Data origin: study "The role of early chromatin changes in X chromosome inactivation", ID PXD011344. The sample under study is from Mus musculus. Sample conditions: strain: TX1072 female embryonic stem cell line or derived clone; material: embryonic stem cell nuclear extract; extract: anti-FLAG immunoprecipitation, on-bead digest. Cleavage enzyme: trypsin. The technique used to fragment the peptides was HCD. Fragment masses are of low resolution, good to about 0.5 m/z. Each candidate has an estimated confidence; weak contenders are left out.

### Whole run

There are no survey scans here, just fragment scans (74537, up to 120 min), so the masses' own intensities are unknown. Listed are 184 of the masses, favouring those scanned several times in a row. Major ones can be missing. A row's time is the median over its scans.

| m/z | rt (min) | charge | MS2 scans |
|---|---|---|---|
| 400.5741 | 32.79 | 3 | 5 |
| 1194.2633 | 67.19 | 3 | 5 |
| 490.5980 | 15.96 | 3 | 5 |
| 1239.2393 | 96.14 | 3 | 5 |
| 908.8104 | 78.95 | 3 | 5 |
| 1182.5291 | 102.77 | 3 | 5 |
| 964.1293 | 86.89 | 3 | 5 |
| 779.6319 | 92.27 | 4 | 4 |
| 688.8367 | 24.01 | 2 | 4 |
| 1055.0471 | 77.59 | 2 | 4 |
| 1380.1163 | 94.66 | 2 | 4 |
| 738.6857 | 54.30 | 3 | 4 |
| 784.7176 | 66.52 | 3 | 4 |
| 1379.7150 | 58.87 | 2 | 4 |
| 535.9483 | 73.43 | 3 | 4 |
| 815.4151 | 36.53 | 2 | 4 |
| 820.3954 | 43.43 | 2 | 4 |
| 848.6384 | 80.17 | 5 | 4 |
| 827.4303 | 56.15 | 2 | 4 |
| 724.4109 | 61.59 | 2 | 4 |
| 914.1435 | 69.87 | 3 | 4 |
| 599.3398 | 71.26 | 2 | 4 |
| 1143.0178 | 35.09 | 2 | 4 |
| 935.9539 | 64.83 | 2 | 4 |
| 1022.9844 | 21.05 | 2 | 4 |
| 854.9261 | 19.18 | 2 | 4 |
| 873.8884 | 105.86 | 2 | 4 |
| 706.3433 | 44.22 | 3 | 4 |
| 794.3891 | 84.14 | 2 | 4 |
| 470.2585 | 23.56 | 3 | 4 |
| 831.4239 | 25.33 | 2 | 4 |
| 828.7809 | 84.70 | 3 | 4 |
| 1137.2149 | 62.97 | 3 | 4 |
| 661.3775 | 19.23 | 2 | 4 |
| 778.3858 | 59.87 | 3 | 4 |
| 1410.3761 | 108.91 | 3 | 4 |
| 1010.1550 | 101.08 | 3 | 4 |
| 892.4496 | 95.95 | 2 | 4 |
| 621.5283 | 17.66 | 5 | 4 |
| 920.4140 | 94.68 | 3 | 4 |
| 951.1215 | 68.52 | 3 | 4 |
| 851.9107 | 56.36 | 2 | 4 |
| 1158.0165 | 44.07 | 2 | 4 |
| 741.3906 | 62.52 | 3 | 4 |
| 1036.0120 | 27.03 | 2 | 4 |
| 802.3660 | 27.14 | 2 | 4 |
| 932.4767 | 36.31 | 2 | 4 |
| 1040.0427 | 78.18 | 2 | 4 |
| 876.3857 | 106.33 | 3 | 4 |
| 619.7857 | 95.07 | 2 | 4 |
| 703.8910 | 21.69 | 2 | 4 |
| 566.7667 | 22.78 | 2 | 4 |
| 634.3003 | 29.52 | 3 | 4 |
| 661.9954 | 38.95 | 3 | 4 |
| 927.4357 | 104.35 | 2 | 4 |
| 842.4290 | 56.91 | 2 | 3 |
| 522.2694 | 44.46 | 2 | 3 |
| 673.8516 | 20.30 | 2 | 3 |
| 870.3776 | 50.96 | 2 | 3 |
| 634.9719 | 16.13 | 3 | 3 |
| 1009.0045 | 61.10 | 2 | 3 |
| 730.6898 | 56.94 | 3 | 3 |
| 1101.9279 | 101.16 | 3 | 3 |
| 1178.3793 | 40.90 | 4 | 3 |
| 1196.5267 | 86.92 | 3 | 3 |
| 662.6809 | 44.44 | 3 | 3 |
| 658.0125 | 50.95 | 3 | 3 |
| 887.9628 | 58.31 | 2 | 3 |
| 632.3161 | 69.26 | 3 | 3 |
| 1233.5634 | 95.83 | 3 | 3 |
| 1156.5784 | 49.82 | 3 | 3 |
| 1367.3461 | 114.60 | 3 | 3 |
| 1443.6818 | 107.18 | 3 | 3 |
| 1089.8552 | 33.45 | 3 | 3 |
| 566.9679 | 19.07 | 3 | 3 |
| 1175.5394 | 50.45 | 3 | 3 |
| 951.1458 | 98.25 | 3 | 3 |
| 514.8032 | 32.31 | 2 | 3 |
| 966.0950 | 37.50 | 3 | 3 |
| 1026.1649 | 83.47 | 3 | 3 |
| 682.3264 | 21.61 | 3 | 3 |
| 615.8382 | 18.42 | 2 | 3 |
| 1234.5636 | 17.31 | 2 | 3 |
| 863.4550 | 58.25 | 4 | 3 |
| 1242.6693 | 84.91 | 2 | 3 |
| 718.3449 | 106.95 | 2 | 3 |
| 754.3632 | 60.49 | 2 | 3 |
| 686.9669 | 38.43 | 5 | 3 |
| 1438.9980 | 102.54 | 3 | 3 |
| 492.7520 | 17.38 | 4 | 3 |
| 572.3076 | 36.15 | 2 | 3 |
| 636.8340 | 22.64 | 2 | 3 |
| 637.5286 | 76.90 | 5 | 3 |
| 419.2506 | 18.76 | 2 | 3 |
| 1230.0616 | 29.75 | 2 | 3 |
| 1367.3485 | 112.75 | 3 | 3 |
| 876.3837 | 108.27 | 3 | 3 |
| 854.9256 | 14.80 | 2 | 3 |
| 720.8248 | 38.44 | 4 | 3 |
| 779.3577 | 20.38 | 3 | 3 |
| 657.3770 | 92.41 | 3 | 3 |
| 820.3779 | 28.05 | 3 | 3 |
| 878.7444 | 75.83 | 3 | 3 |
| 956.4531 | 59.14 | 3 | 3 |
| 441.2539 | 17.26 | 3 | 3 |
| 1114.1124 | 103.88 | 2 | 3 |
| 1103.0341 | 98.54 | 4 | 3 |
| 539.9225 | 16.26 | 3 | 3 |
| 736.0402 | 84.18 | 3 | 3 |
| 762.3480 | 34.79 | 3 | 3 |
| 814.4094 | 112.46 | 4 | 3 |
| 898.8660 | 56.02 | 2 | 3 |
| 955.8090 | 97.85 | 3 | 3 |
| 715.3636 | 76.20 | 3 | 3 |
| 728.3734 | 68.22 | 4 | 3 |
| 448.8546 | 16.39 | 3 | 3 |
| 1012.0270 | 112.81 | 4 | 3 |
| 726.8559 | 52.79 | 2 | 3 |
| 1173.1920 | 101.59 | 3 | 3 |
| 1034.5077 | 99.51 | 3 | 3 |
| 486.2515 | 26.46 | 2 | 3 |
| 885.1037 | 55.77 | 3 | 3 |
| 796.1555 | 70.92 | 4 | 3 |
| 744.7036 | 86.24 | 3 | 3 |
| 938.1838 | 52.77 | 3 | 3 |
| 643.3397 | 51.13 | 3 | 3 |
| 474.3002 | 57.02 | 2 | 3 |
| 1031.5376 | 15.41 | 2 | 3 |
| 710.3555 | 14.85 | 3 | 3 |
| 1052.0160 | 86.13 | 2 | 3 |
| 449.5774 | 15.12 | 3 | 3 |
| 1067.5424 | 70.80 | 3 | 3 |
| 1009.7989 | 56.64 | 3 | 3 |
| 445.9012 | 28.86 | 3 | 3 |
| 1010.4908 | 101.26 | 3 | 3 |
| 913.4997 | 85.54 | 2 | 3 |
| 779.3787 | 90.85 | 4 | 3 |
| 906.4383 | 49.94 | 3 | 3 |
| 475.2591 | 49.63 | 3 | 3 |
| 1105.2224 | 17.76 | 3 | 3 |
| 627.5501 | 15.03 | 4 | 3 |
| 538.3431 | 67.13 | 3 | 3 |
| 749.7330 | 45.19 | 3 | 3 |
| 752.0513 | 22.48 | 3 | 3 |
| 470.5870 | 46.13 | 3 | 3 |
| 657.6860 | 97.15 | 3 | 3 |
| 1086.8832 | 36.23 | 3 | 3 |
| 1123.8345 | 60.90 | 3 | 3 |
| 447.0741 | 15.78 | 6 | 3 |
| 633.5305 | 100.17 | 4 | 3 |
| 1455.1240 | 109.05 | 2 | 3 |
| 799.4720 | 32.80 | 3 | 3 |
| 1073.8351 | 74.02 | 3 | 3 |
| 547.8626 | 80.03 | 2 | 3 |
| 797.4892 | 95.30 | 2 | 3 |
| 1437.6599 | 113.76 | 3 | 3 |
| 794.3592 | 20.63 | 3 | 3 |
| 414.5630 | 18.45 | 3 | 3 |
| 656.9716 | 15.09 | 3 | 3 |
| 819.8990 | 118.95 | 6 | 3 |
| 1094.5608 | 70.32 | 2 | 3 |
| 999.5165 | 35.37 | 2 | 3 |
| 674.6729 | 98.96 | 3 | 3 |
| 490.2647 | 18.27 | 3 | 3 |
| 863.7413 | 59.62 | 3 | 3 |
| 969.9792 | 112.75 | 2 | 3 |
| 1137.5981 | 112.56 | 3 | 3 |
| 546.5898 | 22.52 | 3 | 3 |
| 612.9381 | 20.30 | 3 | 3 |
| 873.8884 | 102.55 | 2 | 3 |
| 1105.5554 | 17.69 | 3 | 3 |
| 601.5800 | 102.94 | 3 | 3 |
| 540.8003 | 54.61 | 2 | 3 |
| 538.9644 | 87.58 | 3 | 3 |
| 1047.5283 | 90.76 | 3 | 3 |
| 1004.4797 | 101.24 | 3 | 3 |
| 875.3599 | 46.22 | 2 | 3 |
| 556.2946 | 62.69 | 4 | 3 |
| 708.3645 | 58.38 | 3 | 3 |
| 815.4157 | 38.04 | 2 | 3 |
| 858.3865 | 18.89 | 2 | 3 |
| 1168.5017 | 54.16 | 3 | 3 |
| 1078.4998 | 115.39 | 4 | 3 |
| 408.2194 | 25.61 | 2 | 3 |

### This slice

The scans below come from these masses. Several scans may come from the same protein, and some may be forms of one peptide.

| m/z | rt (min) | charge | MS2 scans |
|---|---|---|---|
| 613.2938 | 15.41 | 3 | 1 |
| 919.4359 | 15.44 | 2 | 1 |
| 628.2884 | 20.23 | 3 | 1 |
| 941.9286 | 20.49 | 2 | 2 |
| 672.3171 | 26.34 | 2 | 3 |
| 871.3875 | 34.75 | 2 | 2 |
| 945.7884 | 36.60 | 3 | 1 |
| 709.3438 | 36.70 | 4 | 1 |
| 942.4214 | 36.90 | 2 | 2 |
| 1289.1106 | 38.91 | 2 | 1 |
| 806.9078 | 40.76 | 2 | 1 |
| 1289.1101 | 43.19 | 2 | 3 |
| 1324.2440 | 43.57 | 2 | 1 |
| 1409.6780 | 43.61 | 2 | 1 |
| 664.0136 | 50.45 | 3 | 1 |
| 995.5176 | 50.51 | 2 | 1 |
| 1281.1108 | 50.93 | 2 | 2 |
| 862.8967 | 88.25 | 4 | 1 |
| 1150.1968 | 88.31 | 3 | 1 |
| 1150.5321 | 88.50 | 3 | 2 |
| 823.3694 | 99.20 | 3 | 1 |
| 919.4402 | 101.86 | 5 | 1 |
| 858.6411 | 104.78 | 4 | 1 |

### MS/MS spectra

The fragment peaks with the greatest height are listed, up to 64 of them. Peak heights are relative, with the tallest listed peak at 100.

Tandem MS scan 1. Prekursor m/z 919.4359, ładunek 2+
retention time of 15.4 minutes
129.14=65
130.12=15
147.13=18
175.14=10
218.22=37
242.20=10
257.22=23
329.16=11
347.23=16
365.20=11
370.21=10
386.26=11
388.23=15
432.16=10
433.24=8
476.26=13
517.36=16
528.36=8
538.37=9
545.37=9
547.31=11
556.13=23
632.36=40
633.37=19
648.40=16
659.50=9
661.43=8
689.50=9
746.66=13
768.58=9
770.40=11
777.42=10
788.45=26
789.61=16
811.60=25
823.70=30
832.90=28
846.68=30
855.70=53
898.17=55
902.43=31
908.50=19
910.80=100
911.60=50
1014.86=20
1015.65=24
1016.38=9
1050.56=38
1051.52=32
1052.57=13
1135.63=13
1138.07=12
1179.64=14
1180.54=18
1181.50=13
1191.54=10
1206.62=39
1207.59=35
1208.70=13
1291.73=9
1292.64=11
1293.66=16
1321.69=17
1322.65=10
Ion assignments: 147.13 (y1 +K); 218.22 (y2 +A); 347.23 (y3 +E); 476.26 (y4 +E); 547.31 (y5 +A); 648.40 (y6 +T); 777.42 (y7 +E); 1050.56 (y10 +GCL); 1206.62 (y12 +GV); 1321.69 (y13 +D); 855.70 (y16++ +KME); 257.22 (b2 +KK); 388.23 (b3 +M); 517.36 (b4 +E); 632.36 (b5 +D); 689.50 (b6 +G); 788.45 (b7 +V); 1291.73 (b12); 129.14 (y1-H2O); 370.21 (b3-H2O); 770.40 (b7-H2O); 910.80 (precursor-H2O++); 633.37 (b5 isotope); 789.61 (b7 isotope); 1051.52 (y10 isotope); 1207.59 (y12 isotope); 1322.65 (y13 isotope)
Leading candidate: KKMEDGVGCLETAEEAK, probability 0.99

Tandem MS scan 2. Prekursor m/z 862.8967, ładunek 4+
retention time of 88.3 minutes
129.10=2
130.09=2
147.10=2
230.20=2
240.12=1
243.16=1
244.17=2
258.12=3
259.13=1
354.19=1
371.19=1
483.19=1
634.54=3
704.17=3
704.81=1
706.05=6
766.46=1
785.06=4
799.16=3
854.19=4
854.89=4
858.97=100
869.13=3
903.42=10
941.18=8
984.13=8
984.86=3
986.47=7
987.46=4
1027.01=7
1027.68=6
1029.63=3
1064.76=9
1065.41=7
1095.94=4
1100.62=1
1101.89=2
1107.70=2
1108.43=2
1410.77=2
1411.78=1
Ion assignments: 147.10 (y1 +K); 634.54 (y10++); 704.17 (y17+++); 785.06 (y19+++ +LE); 869.13 (y21+++ +HD); 903.42 (y22+++ +C); 984.13 (y24+++ +EI); 1064.76 (y26+++ +LE); 371.19 (b3 +QEL); 706.05 (b12++); 129.10 (y1-H2O)
Leading candidate: QELEEICHDLEARVEEEEERCQYLQAEK, probability 0.90

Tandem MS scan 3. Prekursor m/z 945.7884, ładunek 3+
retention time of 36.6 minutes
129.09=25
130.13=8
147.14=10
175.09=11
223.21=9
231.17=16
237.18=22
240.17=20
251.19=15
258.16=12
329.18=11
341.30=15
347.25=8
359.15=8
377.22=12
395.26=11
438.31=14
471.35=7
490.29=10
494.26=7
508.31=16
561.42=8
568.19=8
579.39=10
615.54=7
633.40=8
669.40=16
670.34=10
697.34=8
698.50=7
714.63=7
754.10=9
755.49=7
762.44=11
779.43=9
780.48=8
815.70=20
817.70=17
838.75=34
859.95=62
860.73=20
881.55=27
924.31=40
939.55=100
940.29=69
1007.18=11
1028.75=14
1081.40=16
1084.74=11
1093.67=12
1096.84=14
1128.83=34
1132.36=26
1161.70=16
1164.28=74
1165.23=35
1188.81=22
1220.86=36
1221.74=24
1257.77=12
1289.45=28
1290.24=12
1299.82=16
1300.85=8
Ion assignments: 147.14 (y1 +K); 347.25 (y3 +AE); 494.26 (y4 +M[Oxidation]); 1081.40 (y9); 1028.75 (y17++); 1128.83 (y19++ +AE); 1164.28 (y20++ +A); 1220.86 (y21++ +L); 1289.45 (y22++ +H); 859.95 (y22+++); 258.16 (b2 +EK); 395.26 (b3 +H); 508.31 (b4 +L); 579.39 (b5 +A); 779.43 (b7 +AE); 697.34 (b12++); 1007.18 (b17++); 129.09 (y1-H2O); 329.18 (y3-H2O); 240.17 (b2-H2O); 377.22 (b3-H2O); 490.29 (b4-H2O); 561.42 (b5-H2O); 633.40 (b6-NH3); 762.44 (b13++ or b7-NH3); 939.55 (precursor-H2O+++)
Leading candidate: EKHLAAENRLTEMETMQSQLM[Oxidation]AEK as its M+1 isotope, probability 0.85; EKHLAAENRLTEMETM[Oxidation]QSQLMAEK as its M+1 isotope, probability 0.05
The peaks do not settle the modification site.

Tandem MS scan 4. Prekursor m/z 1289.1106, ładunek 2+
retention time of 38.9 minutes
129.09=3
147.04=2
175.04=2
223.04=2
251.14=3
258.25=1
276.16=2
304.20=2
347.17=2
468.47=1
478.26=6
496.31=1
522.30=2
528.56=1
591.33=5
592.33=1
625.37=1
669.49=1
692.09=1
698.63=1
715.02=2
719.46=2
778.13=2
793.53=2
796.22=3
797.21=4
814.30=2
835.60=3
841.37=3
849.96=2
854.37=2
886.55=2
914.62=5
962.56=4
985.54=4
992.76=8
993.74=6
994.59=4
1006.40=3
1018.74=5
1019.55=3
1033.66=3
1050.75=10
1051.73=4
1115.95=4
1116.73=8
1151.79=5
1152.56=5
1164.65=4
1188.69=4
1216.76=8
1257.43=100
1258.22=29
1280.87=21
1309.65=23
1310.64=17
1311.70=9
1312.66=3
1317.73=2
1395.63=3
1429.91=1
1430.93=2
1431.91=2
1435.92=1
Ion assignments: 276.16 (y2 +EK); 347.17 (y3 +A); 478.26 (y4 +M); 591.33 (y5 +L); 251.14 (b2 +HL); 522.30 (b5 +AAE); 1006.40 (b9); 1395.63 (b12 +EME); 1050.75 (b18++); 129.09 (y1-H2O); 962.56 (y16-H2O++); 223.04 (a2); 592.33 (y5 isotope)
Leading candidate: HLAAENRLTEMETM[Oxidation]QSQLMAEK, probability 0.98

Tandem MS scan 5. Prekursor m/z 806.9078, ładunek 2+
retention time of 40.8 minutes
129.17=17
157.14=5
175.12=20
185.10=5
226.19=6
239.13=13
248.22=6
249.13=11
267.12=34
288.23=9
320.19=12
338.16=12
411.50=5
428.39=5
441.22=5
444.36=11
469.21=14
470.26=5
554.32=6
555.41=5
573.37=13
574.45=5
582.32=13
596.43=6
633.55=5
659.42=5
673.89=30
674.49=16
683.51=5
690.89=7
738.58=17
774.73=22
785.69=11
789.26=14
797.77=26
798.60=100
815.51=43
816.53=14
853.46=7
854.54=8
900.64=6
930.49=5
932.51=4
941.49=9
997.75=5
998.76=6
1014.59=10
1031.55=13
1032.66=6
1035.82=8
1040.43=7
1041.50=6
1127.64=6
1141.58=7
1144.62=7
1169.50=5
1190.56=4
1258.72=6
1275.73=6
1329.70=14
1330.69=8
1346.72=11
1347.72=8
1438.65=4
Ion assignments: 175.12 (y1 +R); 288.23 (y2 +L); 444.36 (y3 +R); 573.37 (y4 +E); 815.51 (y6 +LE); 930.49 (y7 +D); 1031.55 (y8 +T); 1144.62 (y9 +I); 1275.73 (y10 +M); 1346.72 (y11 +A); 673.89 (y11++); 738.58 (y12++ +E); 267.12 (b2 +HE); 338.16 (b3 +A); 469.21 (b4 +M); 582.32 (b5 +I); 683.51 (b6 +T); 1040.43 (b9 +DLE); 1169.50 (b10 +E); 1438.65 (b12 +RL); 157.14 (y1-H2O); 1014.59 (y8-NH3); 1127.64 (y9-NH3); 1258.72 (y10-NH3); 1329.70 (y11-NH3); 249.13 (b2-H2O); 320.19 (b3-H2O); 239.13 (a2); 441.22 (a4); 554.32 (a5); 1141.58 (a10); 797.77 (precursor-H2O++); 470.26 (b4 isotope); 574.45 (y4 isotope); 816.53 (y6 isotope); 1032.66 (y8 isotope); 1041.50 (b9 isotope); 1330.69 (y11-NH3 isotope); 1347.72 (y11 isotope)
Leading candidate: HEAMITDLEERLR, probability 0.99

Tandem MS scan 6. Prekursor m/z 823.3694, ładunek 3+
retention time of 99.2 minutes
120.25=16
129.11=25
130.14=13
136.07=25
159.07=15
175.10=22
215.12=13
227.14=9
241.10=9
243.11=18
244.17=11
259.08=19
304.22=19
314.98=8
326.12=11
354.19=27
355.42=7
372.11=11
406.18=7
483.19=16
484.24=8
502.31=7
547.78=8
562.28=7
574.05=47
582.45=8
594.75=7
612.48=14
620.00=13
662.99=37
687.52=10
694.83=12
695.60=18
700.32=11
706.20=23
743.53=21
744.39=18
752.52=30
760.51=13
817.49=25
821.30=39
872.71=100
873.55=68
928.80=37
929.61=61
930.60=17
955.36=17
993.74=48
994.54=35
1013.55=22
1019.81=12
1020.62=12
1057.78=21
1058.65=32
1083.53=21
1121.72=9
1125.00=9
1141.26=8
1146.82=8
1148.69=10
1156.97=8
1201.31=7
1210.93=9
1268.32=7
Ion assignments: 175.10 (y1 +R); 304.22 (y2 +E); 562.28 (y4 +EE); 574.05 (y9++); 694.83 (y11++ +LE); 752.52 (y12++ +D); 502.31 (y12+++); 821.30 (y13++ +H); 547.78 (y13+++); 872.71 (y14++ +C); 928.80 (y15++ +I); 620.00 (y15+++); 993.74 (y16++ +E); 662.99 (y16+++); 241.10 (b2 +[Gln->pyro-Glu]-QE); 354.19 (b3 +L); 483.19 (b4 +E); 326.12 (a3); 743.53 (y18+++ or y12-H2O++); 817.49 (precursor-H2O+++)
Leading candidate: [Gln->pyro-Glu]-QELEEICHDLEARVEEEEER, probability 0.99

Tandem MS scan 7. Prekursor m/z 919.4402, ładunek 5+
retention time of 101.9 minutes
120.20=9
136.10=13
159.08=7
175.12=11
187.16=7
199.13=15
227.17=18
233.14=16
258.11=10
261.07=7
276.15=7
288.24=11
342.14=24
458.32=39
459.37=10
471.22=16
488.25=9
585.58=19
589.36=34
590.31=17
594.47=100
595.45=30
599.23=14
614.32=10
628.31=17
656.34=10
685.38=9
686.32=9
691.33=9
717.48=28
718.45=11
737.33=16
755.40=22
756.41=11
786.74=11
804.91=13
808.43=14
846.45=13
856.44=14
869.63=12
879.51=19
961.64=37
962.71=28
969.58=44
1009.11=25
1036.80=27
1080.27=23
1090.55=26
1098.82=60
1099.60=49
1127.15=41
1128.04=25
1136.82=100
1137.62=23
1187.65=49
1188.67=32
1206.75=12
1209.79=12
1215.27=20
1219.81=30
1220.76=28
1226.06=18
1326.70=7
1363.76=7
Ion assignments: 175.12 (y1 +R); 288.24 (y2 +L); 458.32 (y4 +GL); 589.36 (y5 +M); 717.48 (y6 +Q); 846.45 (y7 +E); 961.64 (y8 +D); 1090.55 (y9 +E); 1187.65 (y10 +P); 594.47 (y10++); 879.51 (y15++); 1226.06 (y21++); 261.07 (b2 +FL); 656.34 (b6); 755.40 (b7 +V); 856.44 (b8 +T); 969.58 (b9 +I); 869.63 (b16++); 1098.82 (b29+++); 737.33 (b7-H2O); 233.14 (a2); 120.20 (immonium F); 459.37 (y4 isotope); 590.31 (y5 isotope); 718.45 (y6 isotope); 756.41 (b7 isotope); 962.71 (y8 isotope); 1188.67 (y10 isotope)
Leading candidate: FLSNGHVTIPGQQDKDMFQETMEAMRIMGIPEDEQMGLLR, probability 0.90

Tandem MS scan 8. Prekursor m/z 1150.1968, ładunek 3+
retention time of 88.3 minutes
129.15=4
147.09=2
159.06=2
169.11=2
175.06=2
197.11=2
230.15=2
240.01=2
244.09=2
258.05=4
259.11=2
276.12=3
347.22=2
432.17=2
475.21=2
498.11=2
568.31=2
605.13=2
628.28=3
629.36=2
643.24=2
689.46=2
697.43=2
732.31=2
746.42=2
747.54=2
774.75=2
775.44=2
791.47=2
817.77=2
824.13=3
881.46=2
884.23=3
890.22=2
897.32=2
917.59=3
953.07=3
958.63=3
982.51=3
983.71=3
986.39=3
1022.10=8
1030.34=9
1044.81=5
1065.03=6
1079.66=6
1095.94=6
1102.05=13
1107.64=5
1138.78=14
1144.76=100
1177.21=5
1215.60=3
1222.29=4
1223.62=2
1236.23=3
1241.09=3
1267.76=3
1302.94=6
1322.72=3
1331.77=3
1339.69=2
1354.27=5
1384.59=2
Ion assignments: 147.09 (y1 +K); 276.12 (y2 +E); 347.22 (y3 +A); 475.21 (y4 +Q); 1138.78 (y9); 1267.76 (y10 +E); 1302.94 (y21++); 1354.27 (y22++ +C); 1339.69 (b11); 129.15 (y1-H2O); 230.15 (a2)
Leading candidate: QELEEICHDLEARVEEEEERCQYLQAEK, probability 0.90

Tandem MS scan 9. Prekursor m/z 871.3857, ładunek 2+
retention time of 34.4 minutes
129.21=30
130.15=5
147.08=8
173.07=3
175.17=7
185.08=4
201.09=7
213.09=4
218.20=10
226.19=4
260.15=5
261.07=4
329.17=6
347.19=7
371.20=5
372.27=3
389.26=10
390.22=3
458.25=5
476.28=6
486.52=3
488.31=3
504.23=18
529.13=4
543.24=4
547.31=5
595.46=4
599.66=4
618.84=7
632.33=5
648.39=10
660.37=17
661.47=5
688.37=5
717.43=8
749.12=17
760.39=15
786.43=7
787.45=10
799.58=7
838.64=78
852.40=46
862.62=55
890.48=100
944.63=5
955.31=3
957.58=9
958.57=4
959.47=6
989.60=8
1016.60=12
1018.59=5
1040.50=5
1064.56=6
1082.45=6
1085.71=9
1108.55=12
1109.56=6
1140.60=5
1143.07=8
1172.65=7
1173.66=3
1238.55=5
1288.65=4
Compared with scan 1, this peptide measures about 96.10 Da lighter. Shared peaks include that scan's y1, y2, y3, y5 and y6.
Ion assignments: 147.08 (y1 +K); 218.20 (y2 +A); 347.19 (y3 +E); 547.31 (y5 +AE); 648.39 (y6 +T); 890.48 (y8 +LE); 1082.45 (y10 +GC[Dioxidation]); 260.15 (b2 +KM); 389.26 (b3 +E); 504.23 (b4 +D); 660.37 (b6 +GV); 717.43 (b7 +G); 852.40 (b8 +C[Dioxidation]); 129.21 (y1-H2O); 201.09 (y2-NH3); 329.17 (y3-H2O); 458.25 (y4-H2O); 760.39 (y7-NH3); 1064.56 (y10-H2O); 371.20 (b3-H2O); 543.24 (b5-H2O); 632.33 (a6); 862.62 (precursor-H2O++); 390.22 (b3 isotope); 661.47 (b6 isotope)
Leading candidate: KMEDGVGC[Dioxidation]LETAEEAK, probability 0.85

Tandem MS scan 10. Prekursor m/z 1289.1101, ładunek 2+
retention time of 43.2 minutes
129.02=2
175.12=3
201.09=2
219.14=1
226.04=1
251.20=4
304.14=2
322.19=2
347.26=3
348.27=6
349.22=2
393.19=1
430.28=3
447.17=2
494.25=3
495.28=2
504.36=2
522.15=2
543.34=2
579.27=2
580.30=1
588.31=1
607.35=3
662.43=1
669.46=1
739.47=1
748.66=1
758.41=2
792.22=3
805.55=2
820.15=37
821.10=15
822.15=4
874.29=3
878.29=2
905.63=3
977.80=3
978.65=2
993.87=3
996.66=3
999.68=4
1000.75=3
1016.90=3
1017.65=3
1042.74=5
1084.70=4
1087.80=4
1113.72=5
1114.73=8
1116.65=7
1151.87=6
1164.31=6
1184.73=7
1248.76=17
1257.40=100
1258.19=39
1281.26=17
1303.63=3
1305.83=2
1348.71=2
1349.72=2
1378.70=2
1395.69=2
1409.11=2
Same precursor as scan 4, but 4 min later. A modification may sit on another residue here, which would move the fragments between the two sites. Recurring here: that scan's b2, b5, b12 and y3.
Ion assignments: 347.26 (y3 +AEK); 607.35 (y5 +LM[Oxidation]); 1164.31 (y20++); 251.20 (b2 +HL); 522.15 (b5 +AAE); 905.63 (b8 +NRL); 1395.69 (b12); 1248.76 (b11-H2O)
Leading candidate: HLAAENRLTEMETMQSQLM[Oxidation]AEK, probability 0.95

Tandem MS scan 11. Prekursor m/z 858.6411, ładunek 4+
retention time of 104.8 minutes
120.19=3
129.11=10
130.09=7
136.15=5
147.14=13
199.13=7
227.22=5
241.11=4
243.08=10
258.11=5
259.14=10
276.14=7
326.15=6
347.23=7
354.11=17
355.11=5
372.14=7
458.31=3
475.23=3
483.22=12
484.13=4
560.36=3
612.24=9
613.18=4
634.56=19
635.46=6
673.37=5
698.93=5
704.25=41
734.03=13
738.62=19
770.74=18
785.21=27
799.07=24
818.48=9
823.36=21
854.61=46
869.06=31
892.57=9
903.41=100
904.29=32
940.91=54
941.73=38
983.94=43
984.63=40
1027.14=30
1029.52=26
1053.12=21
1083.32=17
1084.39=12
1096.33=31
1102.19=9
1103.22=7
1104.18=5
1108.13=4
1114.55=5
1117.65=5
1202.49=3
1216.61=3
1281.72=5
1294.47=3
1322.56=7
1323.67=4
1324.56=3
Relative to scan 2, the neutral mass is about 17.02 Da lighter. Shared peaks include scan 2's y1, y10++, y17+++, y21+++, y22+++ and y24+++. Moved by the same mass: that scan's b3 to 354.11.
Ion assignments: 147.14 (y1 +K); 276.14 (y2 +E); 347.23 (y3 +A); 475.23 (y4 +Q); 634.56 (y10++); 698.93 (y11++ +E); 892.57 (y14++ +EEE); 704.25 (y17+++ +ARV); 823.36 (y20+++ +DLE); 869.06 (y21+++ +H); 903.41 (y22+++ +C); 940.91 (y23+++ +I); 983.94 (y24+++ +E); 1027.14 (y25+++ +E); 241.11 (b2 +[Gln->pyro-Glu]-QE); 354.11 (b3 +L); 483.22 (b4 +E); 612.24 (b5 +E); 1322.56 (b11); 1083.32 (b18++); 1029.52 (b25+++); 1053.12 (b26+++ +A); 129.11 (y1-H2O); 258.11 (y2-H2O); 259.14 (y2-NH3); 458.31 (y4-NH3); 1216.61 (b20-H2O++); 326.15 (a3); 136.15 (immonium Y); 355.11 (b3 isotope); 484.13 (b4 isotope); 613.18 (b5 isotope); 1323.67 (b11 isotope)
Leading candidate: [Gln->pyro-Glu]-QELEEICHDLEARVEEEEERCQYLQAEK, probability 0.99

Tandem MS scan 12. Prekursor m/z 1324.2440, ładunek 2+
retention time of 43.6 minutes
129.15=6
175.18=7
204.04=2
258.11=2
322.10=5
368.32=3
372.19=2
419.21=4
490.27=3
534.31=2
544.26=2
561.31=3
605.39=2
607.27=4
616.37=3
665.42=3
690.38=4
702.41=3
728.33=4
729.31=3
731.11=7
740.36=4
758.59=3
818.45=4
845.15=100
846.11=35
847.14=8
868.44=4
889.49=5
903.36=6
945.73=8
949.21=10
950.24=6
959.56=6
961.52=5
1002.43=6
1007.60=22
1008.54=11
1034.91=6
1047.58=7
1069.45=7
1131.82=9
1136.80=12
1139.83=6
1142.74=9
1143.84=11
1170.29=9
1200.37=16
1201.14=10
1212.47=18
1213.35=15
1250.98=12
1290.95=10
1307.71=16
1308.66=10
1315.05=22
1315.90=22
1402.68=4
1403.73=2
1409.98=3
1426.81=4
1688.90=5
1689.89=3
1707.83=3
Ion assignments: 490.27 (y4); 561.31 (y5 +A); 690.38 (y6 +E); 818.45 (y7 +K); 889.49 (y8 +A); 1002.43 (y9 +L); 665.42 (b6); 1402.68 (b12); 1143.84 (b20++); 1200.37 (b21++ +L); 1250.98 (b22++ +T); 129.15 (y1-H2O); 544.26 (y5-NH3); 534.31 (b5-NH3); 1315.05 (precursor-H2O++); 1403.73 (b12 isotope)
Leading candidate: VKPLLNSIRHEDELLAKEAELTK as its M+1 isotope, probability 0.85

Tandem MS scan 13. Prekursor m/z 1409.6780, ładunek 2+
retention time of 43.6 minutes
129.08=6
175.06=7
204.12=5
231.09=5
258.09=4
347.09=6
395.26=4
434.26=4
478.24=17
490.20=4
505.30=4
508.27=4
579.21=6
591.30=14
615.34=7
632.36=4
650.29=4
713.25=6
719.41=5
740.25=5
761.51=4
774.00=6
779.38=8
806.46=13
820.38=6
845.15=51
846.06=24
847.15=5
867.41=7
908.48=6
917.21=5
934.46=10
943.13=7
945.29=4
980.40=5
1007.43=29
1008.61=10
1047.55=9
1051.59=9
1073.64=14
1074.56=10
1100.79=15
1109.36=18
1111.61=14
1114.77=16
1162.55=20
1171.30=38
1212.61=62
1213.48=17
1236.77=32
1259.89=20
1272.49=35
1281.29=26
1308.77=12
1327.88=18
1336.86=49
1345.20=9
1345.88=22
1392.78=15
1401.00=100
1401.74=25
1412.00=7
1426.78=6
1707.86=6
Compared with scan 4, the neutral mass is about 241.13 Da heavier. The peaks in common include that scan's y3, y4 and y5. Moved by the same mass, divided by the ion's charge: that scan's b18++ to 1171.30 (b20++ here).
Ion assignments: 347.09 (y3 +AEK); 478.24 (y4 +M); 591.30 (y5 +L); 719.41 (y6 +Q); 806.46 (y7 +S); 934.46 (y8 +Q); 1426.78 (y12); 1212.61 (y21++); 1281.29 (y22++ +H); 1345.20 (y23++ +K); 395.26 (b3 +EKH); 508.27 (b4 +L); 579.21 (b5 +A); 650.29 (b6 +A); 779.38 (b7 +E); 1162.55 (b10 +NRL); 1392.78 (b12 +TE); 943.13 (b16++); 1114.77 (b19++ +QSQ); 1171.30 (b20++ +L); 1236.77 (b21++ +M); 1336.86 (b23++ +AE); 129.08 (y1-H2O); 1047.55 (y9-H2O); 1111.61 (y19-H2O++); 490.20 (b4-H2O); 632.36 (b6-H2O); 761.51 (b7-H2O); 1272.49 (b22++ or y22-H2O++); 1401.00 (precursor-H2O++)
Leading candidate: EKHLAAENRLTEMETMQSQLMAEK, probability 0.99

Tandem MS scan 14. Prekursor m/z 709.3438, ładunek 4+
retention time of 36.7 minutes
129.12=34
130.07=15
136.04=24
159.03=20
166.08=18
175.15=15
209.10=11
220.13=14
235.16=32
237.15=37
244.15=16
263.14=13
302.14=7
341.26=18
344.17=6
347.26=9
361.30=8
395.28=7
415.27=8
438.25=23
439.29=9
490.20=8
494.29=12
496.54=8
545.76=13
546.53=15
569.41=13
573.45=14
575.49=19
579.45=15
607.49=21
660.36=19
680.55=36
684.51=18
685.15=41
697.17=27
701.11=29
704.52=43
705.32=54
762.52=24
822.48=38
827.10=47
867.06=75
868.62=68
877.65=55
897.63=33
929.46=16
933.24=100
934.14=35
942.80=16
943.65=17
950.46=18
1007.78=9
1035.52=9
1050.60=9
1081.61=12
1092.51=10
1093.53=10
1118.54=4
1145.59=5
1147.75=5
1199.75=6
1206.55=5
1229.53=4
Relative to scan 13, this peptide measures about 16.00 Da heavier. The peaks in common include scan 13's b3, b5 and y3. Shifted by that mass: scan 13's y4 to 494.29, y5 to 607.49, y7 to 822.48, y8 to 950.46.
Ion assignments: 347.26 (y3 +AEK); 494.29 (y4 +M[Oxidation]); 607.49 (y5 +L); 822.48 (y7 +SQ); 950.46 (y8 +Q); 1081.61 (y9 +M); 395.28 (b3 +EKH); 579.45 (b5 +LA); 697.17 (b12++); 827.10 (b14++ +ME); 877.65 (b15++ +T); 1050.60 (b18++ +MQS); 701.11 (b18+++); 129.12 (y1-H2O); 490.20 (b4-H2O); 1145.59 (b10-NH3); 868.62 (b15-H2O++); 762.52 (b13++ or b7-NH3)
Leading candidate: EKHLAAENRLTEMETMQSQLM[Oxidation]AEK, probability 0.90; KEHLAAENRLTEMETMQSQLM[Oxidation]AEK, probability 0.10
These differ by one swap of neighbours.

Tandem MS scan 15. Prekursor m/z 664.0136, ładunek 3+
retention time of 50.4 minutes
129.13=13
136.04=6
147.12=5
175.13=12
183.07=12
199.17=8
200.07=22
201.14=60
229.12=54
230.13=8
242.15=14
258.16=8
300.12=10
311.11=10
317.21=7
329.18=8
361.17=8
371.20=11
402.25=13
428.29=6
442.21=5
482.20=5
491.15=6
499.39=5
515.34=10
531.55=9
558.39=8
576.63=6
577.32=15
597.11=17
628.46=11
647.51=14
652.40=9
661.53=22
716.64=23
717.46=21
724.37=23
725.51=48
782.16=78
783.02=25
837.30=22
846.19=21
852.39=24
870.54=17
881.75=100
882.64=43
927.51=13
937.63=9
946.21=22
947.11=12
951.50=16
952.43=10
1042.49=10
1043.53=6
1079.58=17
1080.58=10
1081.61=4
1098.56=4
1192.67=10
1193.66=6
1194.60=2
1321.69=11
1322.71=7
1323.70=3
Ion assignments: 175.13 (y1 +R); 361.17 (y3 +GE); 577.32 (y5 +SE); 724.37 (y6 +F); 852.39 (y7 +K); 951.50 (y8 +V); 1079.58 (y9 +Q); 1192.67 (y10 +L); 597.11 (y10++); 1321.69 (y11 +E); 661.53 (y11++); 725.51 (y12++ +Q); 782.16 (y13++ +L); 846.19 (y14++ +Q); 881.75 (y15++ +A); 946.21 (y16++ +E); 229.12 (b2 +VE); 300.12 (b3 +A); 428.29 (b4 +Q); 201.14 (a2); 652.40 (b6-NH3 or y11-H2O++); 952.43 (y8 isotope); 1080.58 (y9 isotope); 1193.66 (y10 isotope); 1322.71 (y11 isotope)
Leading candidate: VEAQLQELQVKFSEGER, probability 0.99

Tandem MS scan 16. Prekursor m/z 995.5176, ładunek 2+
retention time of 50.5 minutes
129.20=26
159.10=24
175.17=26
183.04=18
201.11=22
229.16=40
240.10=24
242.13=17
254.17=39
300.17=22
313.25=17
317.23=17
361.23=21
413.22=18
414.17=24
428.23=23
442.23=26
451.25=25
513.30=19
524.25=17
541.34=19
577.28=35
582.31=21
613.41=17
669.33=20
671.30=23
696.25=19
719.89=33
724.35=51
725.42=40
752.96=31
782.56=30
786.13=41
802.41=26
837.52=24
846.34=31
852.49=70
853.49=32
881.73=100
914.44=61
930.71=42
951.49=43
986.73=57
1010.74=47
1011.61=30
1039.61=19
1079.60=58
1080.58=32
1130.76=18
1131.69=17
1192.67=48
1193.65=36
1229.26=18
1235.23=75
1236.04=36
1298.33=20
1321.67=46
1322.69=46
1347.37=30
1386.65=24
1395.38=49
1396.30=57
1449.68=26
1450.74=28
The same neutral mass as scan 15, at another charge and at about the same time. Recurring here: that scan's y5, y6, y7, y8, y9, y10, y11 and y15++.
Ion assignments: 175.17 (y1 +R); 361.23 (y3 +GE); 577.28 (y5 +SE); 724.35 (y6 +F); 852.49 (y7 +K); 951.49 (y8 +V); 1079.60 (y9 +Q); 1192.67 (y10 +L); 1321.67 (y11 +E); 1449.68 (y12 +Q); 881.73 (y15++ +AQL); 229.16 (b2 +VE); 300.17 (b3 +A); 428.23 (b4 +Q); 541.34 (b5 +L); 669.33 (b6 +Q); 1039.61 (b9 +ELQ); 524.25 (b5-NH3); 201.11 (a2); 513.30 (a5); 986.73 (precursor-H2O++); 853.49 (y7 isotope); 1080.58 (y9 isotope); 1193.65 (y10 isotope); 1322.69 (y11 isotope); 1450.74 (y12 isotope)
Leading candidate: VEAQLQELQVKFSEGER, probability 0.99

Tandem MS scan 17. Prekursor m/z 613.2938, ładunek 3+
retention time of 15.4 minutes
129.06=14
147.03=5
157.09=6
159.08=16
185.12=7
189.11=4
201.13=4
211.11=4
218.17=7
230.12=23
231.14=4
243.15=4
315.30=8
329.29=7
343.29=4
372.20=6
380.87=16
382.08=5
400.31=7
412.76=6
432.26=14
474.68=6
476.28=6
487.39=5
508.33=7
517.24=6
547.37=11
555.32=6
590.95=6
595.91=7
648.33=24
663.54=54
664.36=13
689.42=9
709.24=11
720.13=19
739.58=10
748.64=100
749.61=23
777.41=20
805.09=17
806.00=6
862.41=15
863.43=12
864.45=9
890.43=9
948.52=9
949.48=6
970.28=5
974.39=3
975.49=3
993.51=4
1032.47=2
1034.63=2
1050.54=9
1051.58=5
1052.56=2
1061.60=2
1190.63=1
The same neutral mass as scan 1, in a different charge state and at about the same time. The peaks in common include that scan's b6, y1, y2, y4, y5, y6, y7 and y10.
Ion assignments: 147.03 (y1 +K); 218.17 (y2 +A); 476.28 (y4 +EE); 547.37 (y5 +A); 648.33 (y6 +T); 777.41 (y7 +E); 890.43 (y8 +L); 993.51 (y9 +C); 1050.54 (y10 +G); 689.42 (b6); 948.52 (b9 +VGC); 474.68 (b9++); 1061.60 (b10 +L); 1190.63 (b11 +E); 595.91 (b11++); 201.13 (y2-NH3); 329.29 (y3-H2O); 975.49 (y9-H2O); 129.06 (b2++ or y1-H2O); 949.48 (b9 isotope); 1051.58 (y10 isotope)
Leading candidate: KKMEDGVGCLETAEEAK, probability 0.99

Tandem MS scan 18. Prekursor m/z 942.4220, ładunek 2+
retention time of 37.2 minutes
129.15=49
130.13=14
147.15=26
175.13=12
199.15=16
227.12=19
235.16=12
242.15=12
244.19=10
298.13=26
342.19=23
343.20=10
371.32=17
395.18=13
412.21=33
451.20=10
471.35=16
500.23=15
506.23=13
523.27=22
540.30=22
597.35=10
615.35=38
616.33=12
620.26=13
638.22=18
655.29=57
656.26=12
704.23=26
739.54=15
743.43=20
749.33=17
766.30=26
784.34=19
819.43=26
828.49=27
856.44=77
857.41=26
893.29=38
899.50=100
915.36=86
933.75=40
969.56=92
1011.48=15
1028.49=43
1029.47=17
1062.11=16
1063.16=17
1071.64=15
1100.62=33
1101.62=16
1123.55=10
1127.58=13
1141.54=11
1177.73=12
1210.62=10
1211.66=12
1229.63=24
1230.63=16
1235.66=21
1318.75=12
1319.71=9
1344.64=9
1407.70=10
Ion assignments: 147.15 (y1 +K); 298.13 (y2 +C[Trioxidation]); 412.21 (y3 +N); 540.30 (y4 +Q); 655.29 (y5 +D); 784.34 (y6 +E); 915.36 (y7 +M); 1028.49 (y8 +I); 1141.54 (y9 +I); 242.15 (b2 +KL); 371.32 (b3 +E); 500.23 (b4 +E); 615.35 (b5 +D); 743.43 (b6 +Q); 856.44 (b7 +I); 969.56 (b8 +I); 1100.62 (b9 +M); 1229.63 (b10 +E); 1344.64 (b11 +D); 129.15 (y1-H2O); 395.18 (y3-NH3); 523.27 (y4-NH3); 638.22 (y5-NH3); 766.30 (y6-H2O); 1123.55 (y9-H2O); 597.35 (b5-H2O); 1211.66 (b10-H2O); 828.49 (a7); 933.75 (precursor-H2O++); 616.33 (b5 isotope); 656.26 (y5 isotope); 857.41 (b7 isotope); 1029.47 (y8 isotope); 1101.62 (b9 isotope); 1230.63 (b10 isotope)
Leading candidate: KLEEDQIIMEDQNC[Trioxidation]K, probability 0.90

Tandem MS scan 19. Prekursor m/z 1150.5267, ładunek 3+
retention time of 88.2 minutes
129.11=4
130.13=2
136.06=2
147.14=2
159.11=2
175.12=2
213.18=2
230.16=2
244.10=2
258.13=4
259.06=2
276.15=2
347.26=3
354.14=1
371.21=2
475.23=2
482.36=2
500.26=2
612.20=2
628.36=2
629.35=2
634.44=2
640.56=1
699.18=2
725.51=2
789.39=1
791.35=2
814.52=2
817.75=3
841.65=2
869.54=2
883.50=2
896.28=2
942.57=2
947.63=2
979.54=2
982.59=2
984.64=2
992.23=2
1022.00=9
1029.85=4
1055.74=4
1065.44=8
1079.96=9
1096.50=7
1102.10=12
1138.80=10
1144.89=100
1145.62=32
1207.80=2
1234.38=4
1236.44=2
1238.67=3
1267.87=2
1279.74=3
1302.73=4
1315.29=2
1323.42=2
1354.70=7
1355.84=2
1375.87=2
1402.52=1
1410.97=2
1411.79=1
Ion assignments: 147.14 (y1 +K); 347.26 (y3 +AE); 1138.80 (y9); 1267.87 (y10 +E); 1055.74 (y17++); 1302.73 (y21++); 258.13 (b2 +QE); 129.11 (y1-H2O)
Leading candidate: QELEEICHDLEARVEEEEERCQYLQAEK as its M+1 isotope, probability 0.98

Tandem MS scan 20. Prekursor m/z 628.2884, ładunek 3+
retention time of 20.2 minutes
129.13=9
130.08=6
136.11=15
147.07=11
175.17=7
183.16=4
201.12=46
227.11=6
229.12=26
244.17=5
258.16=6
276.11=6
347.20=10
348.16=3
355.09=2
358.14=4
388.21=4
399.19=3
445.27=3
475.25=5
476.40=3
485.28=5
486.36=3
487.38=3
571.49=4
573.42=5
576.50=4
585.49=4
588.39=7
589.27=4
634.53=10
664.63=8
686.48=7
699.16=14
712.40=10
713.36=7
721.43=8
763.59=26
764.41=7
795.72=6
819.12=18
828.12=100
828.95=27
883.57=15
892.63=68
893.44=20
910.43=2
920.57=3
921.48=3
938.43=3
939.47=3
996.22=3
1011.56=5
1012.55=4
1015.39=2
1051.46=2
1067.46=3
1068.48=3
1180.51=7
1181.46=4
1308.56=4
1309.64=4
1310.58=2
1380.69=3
Against scan 8, the neutral mass is about 1565.73 Da lighter. The peaks in common include that scan's y1, y2, y3 and y4.
Ion assignments: 147.07 (y1 +K); 276.11 (y2 +E); 347.20 (y3 +A); 475.25 (y4 +Q); 588.39 (y5 +L); 634.53 (y10++); 699.16 (y11++ +E); 763.59 (y12++ +E); 828.12 (y13++ +E); 892.63 (y14++ +E); 229.12 (b2 +VE); 358.14 (b3 +E); 129.13 (y1-H2O); 258.16 (y2-H2O); 819.12 (y13-H2O++); 883.57 (y14-H2O++); 201.12 (a2); 136.11 (immonium Y)
Leading candidate: VEEEEERCQYLQAEK, probability 0.99

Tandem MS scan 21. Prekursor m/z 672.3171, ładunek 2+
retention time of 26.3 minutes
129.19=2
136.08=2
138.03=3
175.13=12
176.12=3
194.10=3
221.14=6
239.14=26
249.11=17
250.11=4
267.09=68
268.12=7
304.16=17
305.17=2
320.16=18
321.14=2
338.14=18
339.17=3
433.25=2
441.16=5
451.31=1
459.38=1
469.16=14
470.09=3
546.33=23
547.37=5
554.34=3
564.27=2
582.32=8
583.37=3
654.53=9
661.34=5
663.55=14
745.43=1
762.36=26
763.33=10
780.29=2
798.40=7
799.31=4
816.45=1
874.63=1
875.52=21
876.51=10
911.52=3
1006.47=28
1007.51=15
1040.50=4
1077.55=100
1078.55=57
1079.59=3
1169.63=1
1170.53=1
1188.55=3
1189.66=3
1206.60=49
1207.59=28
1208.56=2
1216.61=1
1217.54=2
Compared with scan 5, this peptide measures about 269.18 Da lighter. The peaks in common include scan 5's b2, b3, b4, b5, b9 and y1. Shifted by that mass: that scan's y4 to 304.16 (y2 here), y6 to 546.33 (y4 here), y7 to 661.34 (y5 here), y8 to 762.36 (y6 here), y9 to 875.52 (y7 here).
Ion assignments: 175.13 (y1 +R); 304.16 (y2 +E); 433.25 (y3 +E); 546.33 (y4 +L); 661.34 (y5 +D); 762.36 (y6 +T); 875.52 (y7 +I); 1006.47 (y8 +M); 1077.55 (y9 +A); 1206.60 (y10 +E); 267.09 (b2 +HE); 338.14 (b3 +A); 469.16 (b4 +M); 582.32 (b5 +I); 798.40 (b7 +TD); 911.52 (b8 +L); 1040.50 (b9 +E); 1188.55 (y10-H2O); 249.11 (b2-H2O); 320.16 (b3-H2O); 564.27 (b5-H2O); 239.14 (a2); 441.16 (a4); 554.34 (a5); 663.55 (precursor-H2O++); 470.09 (b4 isotope); 547.37 (y4 isotope); 583.37 (b5 isotope); 763.33 (y6 isotope); 799.31 (b7 isotope); 876.51 (y7 isotope); 1007.51 (y8 isotope); 1078.55 (y9 isotope); 1189.66 (y10-H2O isotope); 1207.59 (y10 isotope)
Leading candidate: HEAMITDLEER, probability 0.99

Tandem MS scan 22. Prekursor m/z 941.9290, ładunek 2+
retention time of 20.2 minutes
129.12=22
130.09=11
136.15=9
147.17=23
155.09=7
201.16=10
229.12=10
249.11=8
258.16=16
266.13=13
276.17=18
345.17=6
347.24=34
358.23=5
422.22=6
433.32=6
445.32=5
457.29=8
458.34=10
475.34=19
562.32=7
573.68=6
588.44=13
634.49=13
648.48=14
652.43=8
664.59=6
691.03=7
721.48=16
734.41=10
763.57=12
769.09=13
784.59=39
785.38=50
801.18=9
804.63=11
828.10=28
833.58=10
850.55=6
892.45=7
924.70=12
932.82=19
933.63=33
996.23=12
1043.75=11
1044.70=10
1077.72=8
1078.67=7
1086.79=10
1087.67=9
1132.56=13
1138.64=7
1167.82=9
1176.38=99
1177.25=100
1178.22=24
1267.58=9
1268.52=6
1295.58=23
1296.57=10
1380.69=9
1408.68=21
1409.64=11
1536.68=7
The same neutral mass as scan 20, at another charge and at about the same time. The peaks in common include that scan's y2, y3, y4, y5, y10++, y12++, y13++ and y14++.
Ion assignments: 147.17 (y1 +K); 276.17 (y2 +E); 347.24 (y3 +A); 475.34 (y4 +Q); 588.44 (y5 +L); 1138.64 (y9); 1267.58 (y10 +E); 634.49 (y10++); 763.57 (y12++ +EE); 828.10 (y13++ +E); 892.45 (y14++ +E); 229.12 (b2 +VE); 358.23 (b3 +E); 1132.56 (b9); 1295.58 (b10 +Y); 648.48 (b10++); 1408.68 (b11 +L); 1536.68 (b12 +Q); 769.09 (b12++); 804.63 (b13++ +A); 129.12 (y1-H2O); 258.16 (y2-H2O); 457.29 (y4-H2O); 458.34 (y4-NH3); 734.41 (y6-NH3); 201.16 (a2); 1380.69 (a11); 932.82 (precursor-H2O++); 136.15 (immonium Y); 1268.52 (y10 isotope); 1296.57 (b10 isotope); 1409.64 (b11 isotope)
Leading candidate: VEEEEERCQYLQAEK, probability 0.99

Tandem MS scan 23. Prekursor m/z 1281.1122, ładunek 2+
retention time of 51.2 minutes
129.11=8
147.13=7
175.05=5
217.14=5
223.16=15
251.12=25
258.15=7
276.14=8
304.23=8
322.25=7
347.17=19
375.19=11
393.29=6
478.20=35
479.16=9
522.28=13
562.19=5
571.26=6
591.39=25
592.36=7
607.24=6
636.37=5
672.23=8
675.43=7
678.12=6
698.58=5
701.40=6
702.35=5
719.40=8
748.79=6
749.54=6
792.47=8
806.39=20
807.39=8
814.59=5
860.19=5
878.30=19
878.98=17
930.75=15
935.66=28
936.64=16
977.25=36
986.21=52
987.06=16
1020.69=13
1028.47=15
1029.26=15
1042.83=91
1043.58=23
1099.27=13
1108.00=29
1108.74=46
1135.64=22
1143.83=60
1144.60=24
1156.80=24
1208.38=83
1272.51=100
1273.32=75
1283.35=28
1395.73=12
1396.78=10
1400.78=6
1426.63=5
Relative to scan 10, the neutral mass is about 16.00 Da lighter. The peaks in common include that scan's b2, b5, b12 and y3. Moved by the same mass: that scan's y5 to 591.39.
Ion assignments: 147.13 (y1 +K); 276.14 (y2 +E); 347.17 (y3 +A); 478.20 (y4 +M); 591.39 (y5 +L); 719.40 (y6 +Q); 806.39 (y7 +S); 1426.63 (y12); 1020.69 (y17++); 251.12 (b2 +HL); 322.25 (b3 +A); 393.29 (b4 +A); 522.28 (b5 +E); 636.37 (b6 +N); 792.47 (b7 +R); 1135.64 (b10 +LTE); 1395.73 (b12 +ME); 986.21 (b17++); 1042.83 (b18++ +L); 1108.00 (b19++ +M); 1143.83 (b20++ +A); 1208.38 (b21++ +E); 129.11 (y1-H2O); 258.15 (y2-H2O); 701.40 (y6-H2O); 304.23 (b3-H2O); 375.19 (b4-H2O); 223.16 (a2); 1272.51 (precursor-H2O++); 479.16 (y4 isotope); 592.36 (y5 isotope); 807.39 (y7 isotope); 1396.78 (b12 isotope)
Leading candidate: HLAAENRLTEMETMQSQLMAEK, probability 0.99

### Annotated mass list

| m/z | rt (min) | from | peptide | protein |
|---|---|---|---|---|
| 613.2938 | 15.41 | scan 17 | KKMEDGVGCLETAEEAK | Myh9 |
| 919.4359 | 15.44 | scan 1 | KKMEDGVGCLETAEEAK | Myh9 |
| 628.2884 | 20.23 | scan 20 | VEEEEERCQYLQAEK | Myh9 |
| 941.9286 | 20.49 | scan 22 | VEEEEERCQYLQAEK | Myh9 |
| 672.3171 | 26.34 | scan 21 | HEAMITDLEER | Myh9 |
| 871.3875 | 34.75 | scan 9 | KMEDGVGC[Dioxidation]LETAEEAK | Myh9 |
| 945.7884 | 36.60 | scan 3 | EKHLAAENRLTEMETMQSQLM[Oxidation]AEK as its M+1 isotope (site uncertain) | Myh9 |
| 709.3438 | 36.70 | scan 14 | EKHLAAENRLTEMETMQSQLM[Oxidation]AEK | Myh9 |
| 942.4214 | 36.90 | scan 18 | KLEEDQIIMEDQNC[Trioxidation]K | Myh9 |
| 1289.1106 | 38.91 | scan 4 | HLAAENRLTEMETM[Oxidation]QSQLMAEK | Myh9 |
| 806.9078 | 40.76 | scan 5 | HEAMITDLEERLR | Myh9 |
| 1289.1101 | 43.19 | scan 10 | HLAAENRLTEMETMQSQLM[Oxidation]AEK | Myh9 |
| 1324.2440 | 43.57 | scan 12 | VKPLLNSIRHEDELLAKEAELTK as its M+1 isotope | Myh9 |
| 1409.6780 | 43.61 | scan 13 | EKHLAAENRLTEMETMQSQLMAEK | Myh9 |
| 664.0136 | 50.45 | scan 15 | VEAQLQELQVKFSEGER | Myh9 |
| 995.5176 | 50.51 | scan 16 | VEAQLQELQVKFSEGER | Myh9 |
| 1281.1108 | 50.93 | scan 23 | HLAAENRLTEMETMQSQLMAEK | Myh9 |
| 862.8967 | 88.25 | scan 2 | QELEEICHDLEARVEEEEERCQYLQAEK | Myh9 |
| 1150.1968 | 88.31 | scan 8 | QELEEICHDLEARVEEEEERCQYLQAEK | Myh9 |
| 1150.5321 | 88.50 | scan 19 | QELEEICHDLEARVEEEEERCQYLQAEK as its M+1 isotope | Myh9 |
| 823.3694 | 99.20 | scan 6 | [Gln->pyro-Glu]-QELEEICHDLEARVEEEEER | Myh9 |
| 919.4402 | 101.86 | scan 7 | FLSNGHVTIPGQQDKDMFQETMEAMRIMGIPEDEQMGLLR | Myh9 |
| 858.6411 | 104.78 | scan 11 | [Gln->pyro-Glu]-QELEEICHDLEARVEEEEERCQYLQAEK | Myh9 |

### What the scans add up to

- Scans 1, 2, 3, 4, 5, 6, 7, 8, 9, 10, 11, 12, 13, 14, 15, 16, 17, 18, 19, 20, 21, 22 and 23: 13 peptides of Myosin-9 (Myh9, Q8VDD5). These scans cover residues 302-341, 834-856, 859-882, 911-938, 975-989, 1025-1037, 1250-1266 and 1371-1387 of its 1960 residues.